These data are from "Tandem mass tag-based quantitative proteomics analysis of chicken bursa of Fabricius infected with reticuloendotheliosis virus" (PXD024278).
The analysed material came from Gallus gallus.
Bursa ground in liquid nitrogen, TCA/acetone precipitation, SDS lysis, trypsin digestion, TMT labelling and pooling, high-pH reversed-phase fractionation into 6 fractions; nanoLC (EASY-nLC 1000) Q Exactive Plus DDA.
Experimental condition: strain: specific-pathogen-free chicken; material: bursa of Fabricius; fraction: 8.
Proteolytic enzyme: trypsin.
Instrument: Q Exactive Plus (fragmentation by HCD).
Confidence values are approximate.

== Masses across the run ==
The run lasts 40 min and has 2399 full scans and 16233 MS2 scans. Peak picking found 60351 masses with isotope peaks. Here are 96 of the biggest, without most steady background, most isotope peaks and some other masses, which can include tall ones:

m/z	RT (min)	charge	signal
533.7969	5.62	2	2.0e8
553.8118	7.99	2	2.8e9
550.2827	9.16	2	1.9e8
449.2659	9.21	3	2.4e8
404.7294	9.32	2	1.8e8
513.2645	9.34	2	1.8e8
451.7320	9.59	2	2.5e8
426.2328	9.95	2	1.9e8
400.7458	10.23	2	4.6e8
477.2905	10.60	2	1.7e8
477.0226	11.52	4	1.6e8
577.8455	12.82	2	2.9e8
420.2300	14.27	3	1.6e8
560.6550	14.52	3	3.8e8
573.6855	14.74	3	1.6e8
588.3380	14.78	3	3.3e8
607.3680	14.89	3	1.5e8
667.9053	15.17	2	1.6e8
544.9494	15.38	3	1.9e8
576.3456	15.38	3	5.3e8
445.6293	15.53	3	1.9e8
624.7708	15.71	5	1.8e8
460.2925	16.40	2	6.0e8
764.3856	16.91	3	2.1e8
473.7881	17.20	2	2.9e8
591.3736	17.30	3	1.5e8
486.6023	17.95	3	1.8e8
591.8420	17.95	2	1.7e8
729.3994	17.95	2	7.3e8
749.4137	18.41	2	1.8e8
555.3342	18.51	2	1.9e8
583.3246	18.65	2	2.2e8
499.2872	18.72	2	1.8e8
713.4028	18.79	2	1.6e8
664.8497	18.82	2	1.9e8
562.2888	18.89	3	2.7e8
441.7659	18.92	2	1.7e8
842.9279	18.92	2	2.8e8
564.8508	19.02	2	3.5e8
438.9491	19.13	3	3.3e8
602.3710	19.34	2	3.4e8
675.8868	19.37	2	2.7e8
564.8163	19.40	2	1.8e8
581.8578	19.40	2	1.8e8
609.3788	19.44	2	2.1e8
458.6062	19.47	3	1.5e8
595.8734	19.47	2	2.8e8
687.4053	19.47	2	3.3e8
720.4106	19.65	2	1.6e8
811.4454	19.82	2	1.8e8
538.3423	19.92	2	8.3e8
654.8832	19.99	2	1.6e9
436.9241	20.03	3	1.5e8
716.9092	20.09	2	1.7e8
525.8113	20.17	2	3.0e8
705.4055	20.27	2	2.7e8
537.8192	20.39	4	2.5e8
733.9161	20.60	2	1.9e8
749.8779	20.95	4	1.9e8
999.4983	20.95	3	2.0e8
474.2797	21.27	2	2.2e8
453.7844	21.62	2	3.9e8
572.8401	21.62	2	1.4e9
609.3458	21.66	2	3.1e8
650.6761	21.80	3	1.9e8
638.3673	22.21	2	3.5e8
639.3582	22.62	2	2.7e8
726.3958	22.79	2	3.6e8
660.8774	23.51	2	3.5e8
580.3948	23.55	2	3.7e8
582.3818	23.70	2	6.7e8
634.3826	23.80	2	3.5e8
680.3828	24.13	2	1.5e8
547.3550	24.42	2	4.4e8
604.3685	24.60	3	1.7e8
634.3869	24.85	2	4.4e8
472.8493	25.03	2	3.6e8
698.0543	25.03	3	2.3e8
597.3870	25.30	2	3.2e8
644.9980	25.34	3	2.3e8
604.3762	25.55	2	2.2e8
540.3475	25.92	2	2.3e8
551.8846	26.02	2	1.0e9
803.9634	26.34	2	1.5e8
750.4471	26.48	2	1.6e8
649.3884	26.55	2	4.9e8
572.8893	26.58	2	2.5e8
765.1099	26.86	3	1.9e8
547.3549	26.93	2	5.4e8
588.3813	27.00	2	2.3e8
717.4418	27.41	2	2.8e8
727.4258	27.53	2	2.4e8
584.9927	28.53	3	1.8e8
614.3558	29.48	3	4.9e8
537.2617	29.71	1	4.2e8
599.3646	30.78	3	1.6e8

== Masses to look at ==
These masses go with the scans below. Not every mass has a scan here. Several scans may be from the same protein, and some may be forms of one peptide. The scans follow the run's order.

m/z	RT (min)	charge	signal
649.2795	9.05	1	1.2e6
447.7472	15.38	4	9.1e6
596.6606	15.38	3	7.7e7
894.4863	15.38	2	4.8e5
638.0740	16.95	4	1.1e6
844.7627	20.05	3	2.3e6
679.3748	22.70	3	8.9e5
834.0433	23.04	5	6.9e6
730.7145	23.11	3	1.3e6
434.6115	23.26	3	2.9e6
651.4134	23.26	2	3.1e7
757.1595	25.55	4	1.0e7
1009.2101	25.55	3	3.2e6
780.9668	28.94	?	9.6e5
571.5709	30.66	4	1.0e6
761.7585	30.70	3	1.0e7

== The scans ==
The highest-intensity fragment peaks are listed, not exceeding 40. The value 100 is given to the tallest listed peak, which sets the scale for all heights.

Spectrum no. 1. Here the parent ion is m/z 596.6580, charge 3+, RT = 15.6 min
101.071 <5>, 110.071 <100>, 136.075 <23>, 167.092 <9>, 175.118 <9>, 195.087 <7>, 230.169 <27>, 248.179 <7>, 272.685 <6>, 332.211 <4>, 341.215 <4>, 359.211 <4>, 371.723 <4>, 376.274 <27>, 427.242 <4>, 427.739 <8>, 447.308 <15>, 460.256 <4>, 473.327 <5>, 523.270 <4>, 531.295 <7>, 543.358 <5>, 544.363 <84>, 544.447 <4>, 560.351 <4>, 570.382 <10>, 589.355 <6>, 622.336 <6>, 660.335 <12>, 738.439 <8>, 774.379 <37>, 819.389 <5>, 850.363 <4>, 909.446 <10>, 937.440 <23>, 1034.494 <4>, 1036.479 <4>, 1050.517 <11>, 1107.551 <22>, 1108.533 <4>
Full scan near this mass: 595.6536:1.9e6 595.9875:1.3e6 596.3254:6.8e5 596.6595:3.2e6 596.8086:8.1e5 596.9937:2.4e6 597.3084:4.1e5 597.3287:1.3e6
Labelled peaks: 376.274 (y1); 447.308 (y2); 544.363 (y3); 272.685 (y3(2+)); 341.215 (y4(2+)); 738.439 (y5); 359.211 (b1); 460.256 (b2); 531.295 (b3); 660.335 (b4); 774.379 (b5); 937.440 (b6); 1050.517 (b7); 1107.551 (b8); 909.446 (a6); 167.092 (GH-CO internal); 195.087 (GH internal); 110.071 (imm(H)); 136.075 (imm(Y)); 230.169 (intact tag)
Candidate sequences:
  [TMT6plex]-ETAENYLGHPAK[TMT6plex] [strong]
Source protein: Stress-70 protein, mitochondrial (HSPA9, Q5ZM98)

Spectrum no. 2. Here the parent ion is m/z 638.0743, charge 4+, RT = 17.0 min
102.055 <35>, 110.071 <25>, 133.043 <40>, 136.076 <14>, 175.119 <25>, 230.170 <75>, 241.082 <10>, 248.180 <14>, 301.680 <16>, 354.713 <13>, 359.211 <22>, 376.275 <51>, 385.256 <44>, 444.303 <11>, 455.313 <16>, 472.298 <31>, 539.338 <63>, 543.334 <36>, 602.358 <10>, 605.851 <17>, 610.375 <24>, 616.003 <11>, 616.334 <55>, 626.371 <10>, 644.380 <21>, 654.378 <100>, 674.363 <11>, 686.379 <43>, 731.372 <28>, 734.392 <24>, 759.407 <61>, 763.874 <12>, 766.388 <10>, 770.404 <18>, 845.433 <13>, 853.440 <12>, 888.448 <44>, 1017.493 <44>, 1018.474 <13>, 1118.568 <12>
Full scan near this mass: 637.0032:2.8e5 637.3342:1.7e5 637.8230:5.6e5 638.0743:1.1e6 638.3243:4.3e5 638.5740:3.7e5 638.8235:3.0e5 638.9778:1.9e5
Labelled peaks: 376.275 (y1); 539.338 (y2); 610.375 (y3); 770.404 (y4); 686.379 (y7(2+)); 766.388 (y8(2+)); 359.211 (b1); 472.298 (b2); 543.334 (b3); 644.380 (b4); 759.407 (b5); 888.448 (b6); 1017.493 (b7); 853.440 (y5-CH4SO); 654.378 (y7-CH4SO(2+)); 734.392 (y8-CH4SO(2+)); 626.371 (b4-H2O); 444.303 (a2); 455.313 (PK[TMT6plex] internal); 102.055 (imm(E)); 133.043 (imm(C(cam))); 136.076 (imm(Y)); 230.170 (intact tag)
Candidate sequences:
  [TMT6plex]-ELATDEEC[Carbamidomethyl]PK[TMT6plex]M[Oxidation]C[Carbamidomethyl]AYK[TMT6plex] with an M+1 precursor [strong]
  [TMT6plex]-ELATDEEC[Carbamidomethyl]P[Oxidation]K[TMT6plex]MC[Carbamidomethyl]AYK[TMT6plex] with an M+1 precursor [very weak]
Source protein: Phosphatidylinositol transfer protein beta isoform (RCJMB04_22n3, Q5ZIY2)

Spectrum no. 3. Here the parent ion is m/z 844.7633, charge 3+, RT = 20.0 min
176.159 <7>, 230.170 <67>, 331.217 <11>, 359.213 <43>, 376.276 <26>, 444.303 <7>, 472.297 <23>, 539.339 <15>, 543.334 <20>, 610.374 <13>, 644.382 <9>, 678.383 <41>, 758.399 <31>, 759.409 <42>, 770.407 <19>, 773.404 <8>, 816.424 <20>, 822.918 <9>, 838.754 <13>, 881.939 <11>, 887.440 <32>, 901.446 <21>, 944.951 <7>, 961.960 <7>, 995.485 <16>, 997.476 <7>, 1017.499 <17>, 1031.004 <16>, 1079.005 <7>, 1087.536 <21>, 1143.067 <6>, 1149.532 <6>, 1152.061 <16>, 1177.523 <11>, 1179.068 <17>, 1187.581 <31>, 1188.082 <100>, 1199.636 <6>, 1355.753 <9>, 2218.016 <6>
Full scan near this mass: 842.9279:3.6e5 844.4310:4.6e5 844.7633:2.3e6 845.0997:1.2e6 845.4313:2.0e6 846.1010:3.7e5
Labelled peaks: 376.276 (y1); 539.339 (y2); 610.374 (y3); 770.407 (y4); 901.446 (y5); 1355.753 (y7); 678.383 (y7(2+)); 758.399 (y8(2+)); 822.918 (y9(2+)); 887.440 (y10(2+)); 944.951 (y11(2+)); 995.485 (y12(2+)); 1031.004 (y13(2+)); 1087.536 (y14(2+)); 359.213 (b1); 472.297 (b2); 543.334 (b3); 644.382 (b4); 759.409 (b5); 1017.499 (b7); 1177.523 (b8); 816.424 (b10(2+)); 881.939 (b11(2+)); 961.960 (b12(2+)); 997.476 (b13(2+)); 1079.005 (b14(2+)); 331.217 (a1); 444.303 (a2); 1149.532 (a8); 838.754 (parent-H2O(3+)); 230.170 (intact tag)
Candidate sequences:
  [TMT6plex]-ELATDEEC[Carbamidomethyl]PK[TMT6plex]MC[Carbamidomethyl]AYK[TMT6plex] [very strong]
Source protein: Phosphatidylinositol transfer protein beta isoform (RCJMB04_22n3, Q5ZIY2)

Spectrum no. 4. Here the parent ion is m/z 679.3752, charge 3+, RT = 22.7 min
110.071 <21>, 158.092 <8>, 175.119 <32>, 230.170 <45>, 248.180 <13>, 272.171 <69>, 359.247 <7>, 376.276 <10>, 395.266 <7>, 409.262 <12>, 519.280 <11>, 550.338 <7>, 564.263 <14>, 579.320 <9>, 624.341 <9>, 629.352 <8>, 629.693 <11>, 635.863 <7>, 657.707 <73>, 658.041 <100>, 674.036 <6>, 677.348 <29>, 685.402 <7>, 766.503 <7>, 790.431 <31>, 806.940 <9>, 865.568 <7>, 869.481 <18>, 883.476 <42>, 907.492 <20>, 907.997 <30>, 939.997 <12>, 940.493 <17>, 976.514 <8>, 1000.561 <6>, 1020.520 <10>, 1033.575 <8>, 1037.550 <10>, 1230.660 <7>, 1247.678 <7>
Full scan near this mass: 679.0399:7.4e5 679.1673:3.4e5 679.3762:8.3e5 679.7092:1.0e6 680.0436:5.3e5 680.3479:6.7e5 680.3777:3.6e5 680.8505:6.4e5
Labelled peaks: 175.119 (y1); 359.247 (y3); 409.262 (b3(2+)); 158.092 (y1-NH3); 657.707 (parent-CH4SO(3+)); 230.170 (intact tag); 658.041 (parent-CH4SO(3+) 13C)
Candidate sequences:
  [TMT6plex]-EK[TMT6plex]TPM[Oxidation]C[Carbamidomethyl]LVNELAR with an M+1 precursor [very weak]
  [TMT6plex]-MGTQRRRPTVSSQFR [very weak]
Source protein: Double-stranded RNA-binding protein Staufen homolog 1 (STAU1, F1NHD1), if the peptide is right

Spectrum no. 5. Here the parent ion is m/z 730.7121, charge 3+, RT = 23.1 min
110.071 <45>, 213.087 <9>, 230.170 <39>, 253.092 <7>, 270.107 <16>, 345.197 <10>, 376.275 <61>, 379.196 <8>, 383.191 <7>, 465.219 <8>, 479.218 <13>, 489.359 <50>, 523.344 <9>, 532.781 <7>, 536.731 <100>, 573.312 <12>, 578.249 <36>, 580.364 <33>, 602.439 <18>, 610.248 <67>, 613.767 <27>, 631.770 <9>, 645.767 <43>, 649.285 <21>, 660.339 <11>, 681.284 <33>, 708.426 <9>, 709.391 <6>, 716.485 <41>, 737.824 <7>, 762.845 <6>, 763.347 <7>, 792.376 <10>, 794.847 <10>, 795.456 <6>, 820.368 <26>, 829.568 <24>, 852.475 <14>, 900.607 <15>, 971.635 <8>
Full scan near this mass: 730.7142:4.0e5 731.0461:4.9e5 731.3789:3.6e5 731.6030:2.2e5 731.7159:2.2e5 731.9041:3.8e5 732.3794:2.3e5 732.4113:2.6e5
Labelled peaks: 376.275 (y1); 489.359 (y2); 602.439 (y3); 716.485 (y4); 829.568 (y5); 900.607 (y6); 971.635 (y7); 345.197 (b1); 573.312 (b3); 660.339 (b4); 820.368 (b5); 479.218 (b6(2+)); 536.731 (b7(2+)); 610.248 (b8(2+)); 645.767 (b9(2+)); 681.284 (b10(2+)); 737.824 (b11(2+)); 794.847 (b12(2+)); 792.376 (a5); 253.092 (HD internal); 110.071 (imm(H)); 230.170 (intact tag)
Candidate sequences:
  [TMT6plex]-DVESC[Carbamidomethyl]HDM[Oxidation]AALNILK[TMT6plex] [very strong]
Source protein: Double-stranded RNA-binding protein Staufen homolog 1 (STAU1, F1NHD1)

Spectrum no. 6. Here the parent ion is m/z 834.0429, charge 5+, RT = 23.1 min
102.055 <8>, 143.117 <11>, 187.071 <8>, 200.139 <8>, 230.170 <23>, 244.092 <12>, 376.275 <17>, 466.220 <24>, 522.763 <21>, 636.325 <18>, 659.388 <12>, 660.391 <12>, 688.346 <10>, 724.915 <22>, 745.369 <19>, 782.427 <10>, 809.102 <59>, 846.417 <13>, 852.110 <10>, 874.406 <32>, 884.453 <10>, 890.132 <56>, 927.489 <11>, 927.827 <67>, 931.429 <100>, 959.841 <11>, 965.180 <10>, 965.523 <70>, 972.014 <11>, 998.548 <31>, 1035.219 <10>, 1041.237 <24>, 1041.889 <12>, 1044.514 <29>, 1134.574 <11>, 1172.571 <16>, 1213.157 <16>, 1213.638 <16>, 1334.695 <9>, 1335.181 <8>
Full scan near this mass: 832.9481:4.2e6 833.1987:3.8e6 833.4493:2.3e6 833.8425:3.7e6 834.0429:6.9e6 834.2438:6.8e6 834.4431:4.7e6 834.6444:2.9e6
Labelled peaks: 376.275 (y1); 660.391 (y7(2+)); 724.915 (y8(2+)); 782.427 (y9(2+)); 1213.157 (y14(2+)); 809.102 (y14(3+)); 852.110 (y15(3+)); 1334.695 (y16(2+)); 890.132 (y16(3+)); 927.827 (y17(3+)); 965.523 (y18(3+)); 998.548 (y19(3+)); 1041.237 (y20(3+)); 688.346 (b5); 745.369 (b6); 874.406 (b7); 931.429 (b8); 1044.514 (b9); 1172.571 (b10); 846.417 (a7); 187.071 (GE internal); 244.092 (NE internal); 102.055 (imm(E)); 230.170 (intact tag)
Candidate sequences:
  [TMT6plex]-NETGGGEGIQVLINEPYEK[TMT6plex]DDEK[TMT6plex]GQYTHK[TMT6plex] with an M+1 precursor [very strong]
Source protein: Phosphatidylinositol transfer protein beta isoform (RCJMB04_22n3, Q5ZIY2)

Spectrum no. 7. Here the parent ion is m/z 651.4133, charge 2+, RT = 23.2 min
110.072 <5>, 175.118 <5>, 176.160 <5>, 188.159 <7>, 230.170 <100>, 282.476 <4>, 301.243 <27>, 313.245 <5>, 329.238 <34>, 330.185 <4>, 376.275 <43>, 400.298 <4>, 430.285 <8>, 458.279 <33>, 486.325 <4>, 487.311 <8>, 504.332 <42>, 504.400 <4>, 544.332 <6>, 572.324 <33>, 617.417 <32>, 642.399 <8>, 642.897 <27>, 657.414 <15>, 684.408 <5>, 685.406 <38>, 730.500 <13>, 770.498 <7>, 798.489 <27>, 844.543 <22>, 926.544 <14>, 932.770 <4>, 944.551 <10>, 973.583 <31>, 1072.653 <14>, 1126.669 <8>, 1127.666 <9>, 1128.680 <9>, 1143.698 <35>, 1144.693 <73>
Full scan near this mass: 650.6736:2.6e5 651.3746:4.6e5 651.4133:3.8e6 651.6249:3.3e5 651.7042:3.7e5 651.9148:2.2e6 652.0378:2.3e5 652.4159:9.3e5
Labelled peaks: 376.275 (y1); 504.332 (y2); 617.417 (y3); 730.500 (y4); 844.543 (y5); 973.583 (y6); 329.238 (b1); 458.279 (b2); 572.324 (b3); 685.406 (b4); 798.489 (b5); 926.544 (b6); 486.325 (y2-H2O); 487.311 (y2-NH3); 301.243 (a1); 430.285 (a2); 544.332 (a3); 657.414 (a4); 770.498 (a5); 642.897 (parent-NH3(2+)); 230.170 (intact tag)
Candidate sequences:
  [TMT6plex]-VENLIQK[TMT6plex] [very strong]
Source protein: Phosphatidylinositol transfer protein beta isoform (RCJMB04_22n3, Q5ZIY2)

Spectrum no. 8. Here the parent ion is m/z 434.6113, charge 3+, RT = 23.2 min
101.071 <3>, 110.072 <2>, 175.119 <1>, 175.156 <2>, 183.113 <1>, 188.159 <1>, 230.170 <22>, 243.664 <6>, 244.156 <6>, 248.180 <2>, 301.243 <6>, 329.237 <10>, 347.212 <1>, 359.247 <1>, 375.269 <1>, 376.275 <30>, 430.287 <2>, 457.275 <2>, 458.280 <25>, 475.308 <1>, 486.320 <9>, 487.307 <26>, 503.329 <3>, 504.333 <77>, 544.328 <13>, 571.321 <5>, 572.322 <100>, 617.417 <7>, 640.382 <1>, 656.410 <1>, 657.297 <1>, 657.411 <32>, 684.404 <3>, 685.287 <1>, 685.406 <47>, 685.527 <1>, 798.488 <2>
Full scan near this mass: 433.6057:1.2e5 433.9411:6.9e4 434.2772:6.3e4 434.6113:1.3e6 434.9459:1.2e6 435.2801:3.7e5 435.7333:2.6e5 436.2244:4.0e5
Same neutral mass as scan 7, in a different charge state and at about the same time. The peaks in common include scan 7's b1, b2, b3, b4, b5, y1, y2 and y3.
Labelled peaks: 376.275 (y1); 504.333 (y2); 617.417 (y3); 329.237 (b1); 458.280 (b2); 572.322 (b3); 685.406 (b4); 798.488 (b5); 359.247 (y1-NH3); 486.320 (y2-H2O); 244.156 (y2-NH3(2+)); 301.243 (a1); 430.287 (a2); 544.328 (a3); 657.411 (a4); 101.071 (imm(Q)); 230.170 (intact tag)
Candidate sequences:
  [TMT6plex]-VENLIQK[TMT6plex] [very strong]
Source protein: Phosphatidylinositol transfer protein beta isoform (RCJMB04_22n3, Q5ZIY2)

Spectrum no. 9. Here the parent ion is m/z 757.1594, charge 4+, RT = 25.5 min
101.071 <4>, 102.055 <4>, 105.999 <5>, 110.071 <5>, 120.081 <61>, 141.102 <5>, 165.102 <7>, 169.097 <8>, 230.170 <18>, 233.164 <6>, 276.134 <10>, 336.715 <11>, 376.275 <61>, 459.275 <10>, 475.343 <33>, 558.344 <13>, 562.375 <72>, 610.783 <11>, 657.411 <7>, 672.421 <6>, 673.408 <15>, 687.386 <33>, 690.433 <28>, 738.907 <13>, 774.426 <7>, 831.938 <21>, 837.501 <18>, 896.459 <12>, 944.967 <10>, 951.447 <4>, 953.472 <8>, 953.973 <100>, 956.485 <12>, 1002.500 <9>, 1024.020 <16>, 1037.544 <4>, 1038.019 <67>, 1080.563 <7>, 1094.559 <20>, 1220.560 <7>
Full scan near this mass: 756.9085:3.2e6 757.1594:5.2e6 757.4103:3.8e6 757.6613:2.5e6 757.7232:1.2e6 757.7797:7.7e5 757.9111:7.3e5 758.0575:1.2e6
Labelled peaks: 376.275 (y1); 475.343 (y2); 562.375 (y3); 690.433 (y4); 837.501 (y5); 459.275 (b2); 558.344 (b3); 687.386 (b4); 956.485 (b7); 738.907 (b9(2+)); 774.426 (b10(2+)); 831.938 (b11(2+)); 896.459 (b12(2+)); 953.973 (b13(2+)); 1002.500 (b14(2+)); 1038.019 (b15(2+)); 1094.559 (b16(2+)); 672.421 (y4-H2O); 673.408 (y4-NH3); 336.715 (y4-H2O(2+)); 944.967 (b13-H2O(2+)); 141.102 (PA-CO internal); 169.097 (PA internal); 276.134 (FQ internal); 101.071 (imm(Q)); 102.055 (imm(E)); 120.081 (imm(F)); 230.170 (intact tag)
Candidate sequences:
  [TMT6plex]-TQVEPGDYK[TMT6plex]ADEDPALFQSVK[TMT6plex] with an M+1 precursor [very strong]
Source protein: Phosphatidylinositol transfer protein beta isoform (RCJMB04_22n3, Q5ZIY2)

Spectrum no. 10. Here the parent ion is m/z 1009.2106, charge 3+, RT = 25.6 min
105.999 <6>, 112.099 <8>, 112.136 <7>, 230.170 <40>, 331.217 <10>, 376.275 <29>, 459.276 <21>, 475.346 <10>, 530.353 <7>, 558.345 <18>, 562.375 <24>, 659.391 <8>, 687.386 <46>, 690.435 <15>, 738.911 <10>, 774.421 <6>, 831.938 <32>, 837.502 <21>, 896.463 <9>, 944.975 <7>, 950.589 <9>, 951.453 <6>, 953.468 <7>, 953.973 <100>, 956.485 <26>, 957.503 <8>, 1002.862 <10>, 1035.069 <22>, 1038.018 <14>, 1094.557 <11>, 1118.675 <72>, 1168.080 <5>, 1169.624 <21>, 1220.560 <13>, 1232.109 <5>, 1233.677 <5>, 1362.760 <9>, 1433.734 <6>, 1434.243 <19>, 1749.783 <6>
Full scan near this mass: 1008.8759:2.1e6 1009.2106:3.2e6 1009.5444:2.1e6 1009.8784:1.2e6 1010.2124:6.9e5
Labelled peaks: 376.275 (y1); 475.346 (y2); 562.375 (y3); 690.435 (y4); 837.502 (y5); 950.589 (y6); 1118.675 (y8); 1035.069 (y14(2+)); 1169.624 (y17(2+)); 331.217 (b1); 459.276 (b2); 558.345 (b3); 687.386 (b4); 956.485 (b7); 738.911 (b9(2+)); 774.421 (b10(2+)); 831.938 (b11(2+)); 896.463 (b12(2+)); 953.973 (b13(2+)); 1038.018 (b15(2+)); 1094.557 (b16(2+)); 944.975 (b13-H2O(2+)); 530.353 (a3); 659.391 (a4); 1002.862 (parent-H2O(3+)); 230.170 (intact tag)
Candidate sequences:
  [TMT6plex]-TQVEPGDYK[TMT6plex]ADEDPALFQSVK[TMT6plex] with an M+1 precursor [very strong]
Source protein: Phosphatidylinositol transfer protein beta isoform (RCJMB04_22n3, Q5ZIY2)

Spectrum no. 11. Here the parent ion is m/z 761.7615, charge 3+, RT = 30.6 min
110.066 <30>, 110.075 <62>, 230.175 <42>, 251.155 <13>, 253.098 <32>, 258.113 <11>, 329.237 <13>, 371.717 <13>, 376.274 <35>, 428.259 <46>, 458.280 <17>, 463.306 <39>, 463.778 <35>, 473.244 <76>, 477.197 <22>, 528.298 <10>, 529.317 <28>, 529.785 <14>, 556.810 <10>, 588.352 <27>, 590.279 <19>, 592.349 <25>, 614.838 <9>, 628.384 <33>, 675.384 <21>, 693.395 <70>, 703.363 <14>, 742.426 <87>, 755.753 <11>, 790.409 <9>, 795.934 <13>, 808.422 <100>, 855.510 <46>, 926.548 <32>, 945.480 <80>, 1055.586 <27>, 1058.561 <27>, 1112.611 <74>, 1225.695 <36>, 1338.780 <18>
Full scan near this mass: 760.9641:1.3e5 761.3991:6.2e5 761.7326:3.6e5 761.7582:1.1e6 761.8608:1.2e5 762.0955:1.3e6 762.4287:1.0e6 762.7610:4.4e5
Labelled peaks: 376.274 (y1); 463.306 (y2); 592.349 (y3); 693.395 (y4); 808.422 (y5); 945.480 (y6); 473.244 (y6(2+)); 1058.561 (y7); 529.785 (y7(2+)); 614.838 (y9(2+)); 329.237 (b1); 458.280 (b2); 529.317 (b3); 628.384 (b4); 742.426 (b5); 855.510 (b6); 926.548 (b7); 1055.586 (b8); 1112.611 (b9); 1225.695 (b10); 1338.780 (b11); 795.934 (b13(2+)); 675.384 (y4-H2O); 790.409 (y5-H2O); 755.753 (parent-H2O(3+))
Candidate sequences:
  [TMT6plex]-VEAVNLAEGIIHDTESK[TMT6plex] [very strong]
Source protein: Stress-70 protein, mitochondrial (HSPA9, Q5ZM98)

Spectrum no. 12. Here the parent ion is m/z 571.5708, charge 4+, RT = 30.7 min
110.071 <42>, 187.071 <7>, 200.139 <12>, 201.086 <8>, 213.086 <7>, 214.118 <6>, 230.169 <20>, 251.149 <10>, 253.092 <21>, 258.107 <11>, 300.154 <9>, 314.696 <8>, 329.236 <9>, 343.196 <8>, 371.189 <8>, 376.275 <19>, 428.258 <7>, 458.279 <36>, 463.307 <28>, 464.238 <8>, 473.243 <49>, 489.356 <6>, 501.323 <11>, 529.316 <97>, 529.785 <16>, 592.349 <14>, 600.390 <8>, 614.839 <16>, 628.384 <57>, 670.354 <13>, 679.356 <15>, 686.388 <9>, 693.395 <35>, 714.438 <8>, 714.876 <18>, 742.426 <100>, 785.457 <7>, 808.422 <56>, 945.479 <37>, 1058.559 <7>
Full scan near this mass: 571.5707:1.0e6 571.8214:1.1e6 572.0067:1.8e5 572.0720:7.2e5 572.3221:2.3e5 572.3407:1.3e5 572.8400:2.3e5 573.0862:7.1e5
Same neutral mass as scan 11, at another charge and at about the same time. Shared peaks include that scan's y3, y4, y5, y6, y6(2+), y7, y7(2+) and y9(2+).
Labelled peaks: 376.275 (y1); 463.307 (y2); 592.349 (y3); 693.395 (y4); 808.422 (y5); 945.479 (y6); 473.243 (y6(2+)); 1058.559 (y7); 529.785 (y7(2+)); 614.839 (y9(2+)); 679.356 (y10(2+)); 714.876 (y11(2+)); 329.236 (b1); 458.279 (b2); 529.316 (b3); 628.384 (b4); 742.426 (b5); 464.238 (y6-H2O(2+)); 670.354 (y10-H2O(2+)); 501.323 (a3); 600.390 (a4); 187.071 (EG internal); 201.086 (EA internal); 214.118 (VN internal); 251.149 (IH internal); 253.092 (HD internal); 258.107 (AEG internal); 300.154 (EAV internal); 371.189 (LAEG internal); 110.071 (imm(H)); 230.169 (intact tag)
Candidate sequences:
  [TMT6plex]-VEAVNLAEGIIHDTESK[TMT6plex] [very strong]
Source protein: Stress-70 protein, mitochondrial (HSPA9, Q5ZM98)

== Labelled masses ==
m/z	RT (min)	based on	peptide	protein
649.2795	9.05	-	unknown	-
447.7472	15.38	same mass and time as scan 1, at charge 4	[TMT6plex]-ETAENYLGHPAK[TMT6plex]	HSPA9
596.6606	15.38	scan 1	[TMT6plex]-ETAENYLGHPAK[TMT6plex]	HSPA9
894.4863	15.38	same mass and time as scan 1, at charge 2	[TMT6plex]-ETAENYLGHPAK[TMT6plex]	HSPA9
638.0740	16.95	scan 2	[TMT6plex]-ELATDEEC[Carbamidomethyl]PK[TMT6plex]M[Oxidation]C[Carbamidomethyl]AYK[TMT6plex] with an M+1 precursor (site uncertain)	Phosphatidylinositol transfer protein beta isoform (Q5ZIY2)
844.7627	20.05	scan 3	[TMT6plex]-ELATDEEC[Carbamidomethyl]PK[TMT6plex]MC[Carbamidomethyl]AYK[TMT6plex]	Phosphatidylinositol transfer protein beta isoform (Q5ZIY2)
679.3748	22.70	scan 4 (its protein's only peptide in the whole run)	[TMT6plex]-EK[TMT6plex]TPM[Oxidation]C[Carbamidomethyl]LVNELAR with an M+1 precursor (only a guess)	STAU1, if the peptide is right (rests on one peptide)
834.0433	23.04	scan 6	[TMT6plex]-NETGGGEGIQVLINEPYEK[TMT6plex]DDEK[TMT6plex]GQYTHK[TMT6plex] with an M+1 precursor	Phosphatidylinositol transfer protein beta isoform (Q5ZIY2)
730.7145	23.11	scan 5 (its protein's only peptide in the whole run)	[TMT6plex]-DVESC[Carbamidomethyl]HDM[Oxidation]AALNILK[TMT6plex]	STAU1 (rests on one peptide)
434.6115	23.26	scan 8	[TMT6plex]-VENLIQK[TMT6plex]	Phosphatidylinositol transfer protein beta isoform (Q5ZIY2)
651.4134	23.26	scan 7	[TMT6plex]-VENLIQK[TMT6plex]	Phosphatidylinositol transfer protein beta isoform (Q5ZIY2)
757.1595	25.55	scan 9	[TMT6plex]-TQVEPGDYK[TMT6plex]ADEDPALFQSVK[TMT6plex] with an M+1 precursor	Phosphatidylinositol transfer protein beta isoform (Q5ZIY2)
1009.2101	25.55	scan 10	[TMT6plex]-TQVEPGDYK[TMT6plex]ADEDPALFQSVK[TMT6plex] with an M+1 precursor	Phosphatidylinositol transfer protein beta isoform (Q5ZIY2)
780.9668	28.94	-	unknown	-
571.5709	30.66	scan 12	[TMT6plex]-VEAVNLAEGIIHDTESK[TMT6plex]	HSPA9
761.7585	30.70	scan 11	[TMT6plex]-VEAVNLAEGIIHDTESK[TMT6plex]	HSPA9

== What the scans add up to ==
- Scans 1, 11 and 12: 2 peptides of Stress-70 protein, mitochondrial (HSPA9, Q5ZM98). These scans cover residues 178-189 and 581-597 of its 675 residues.
- Scans 2, 3, 6, 7, 8, 9 and 10: 4 peptides of Phosphatidylinositol transfer protein beta isoform (RCJMB04_22n3, Q5ZIY2). These scans cover residues 32-60, 147-167, 180-194 and 209-215 of its 272 residues.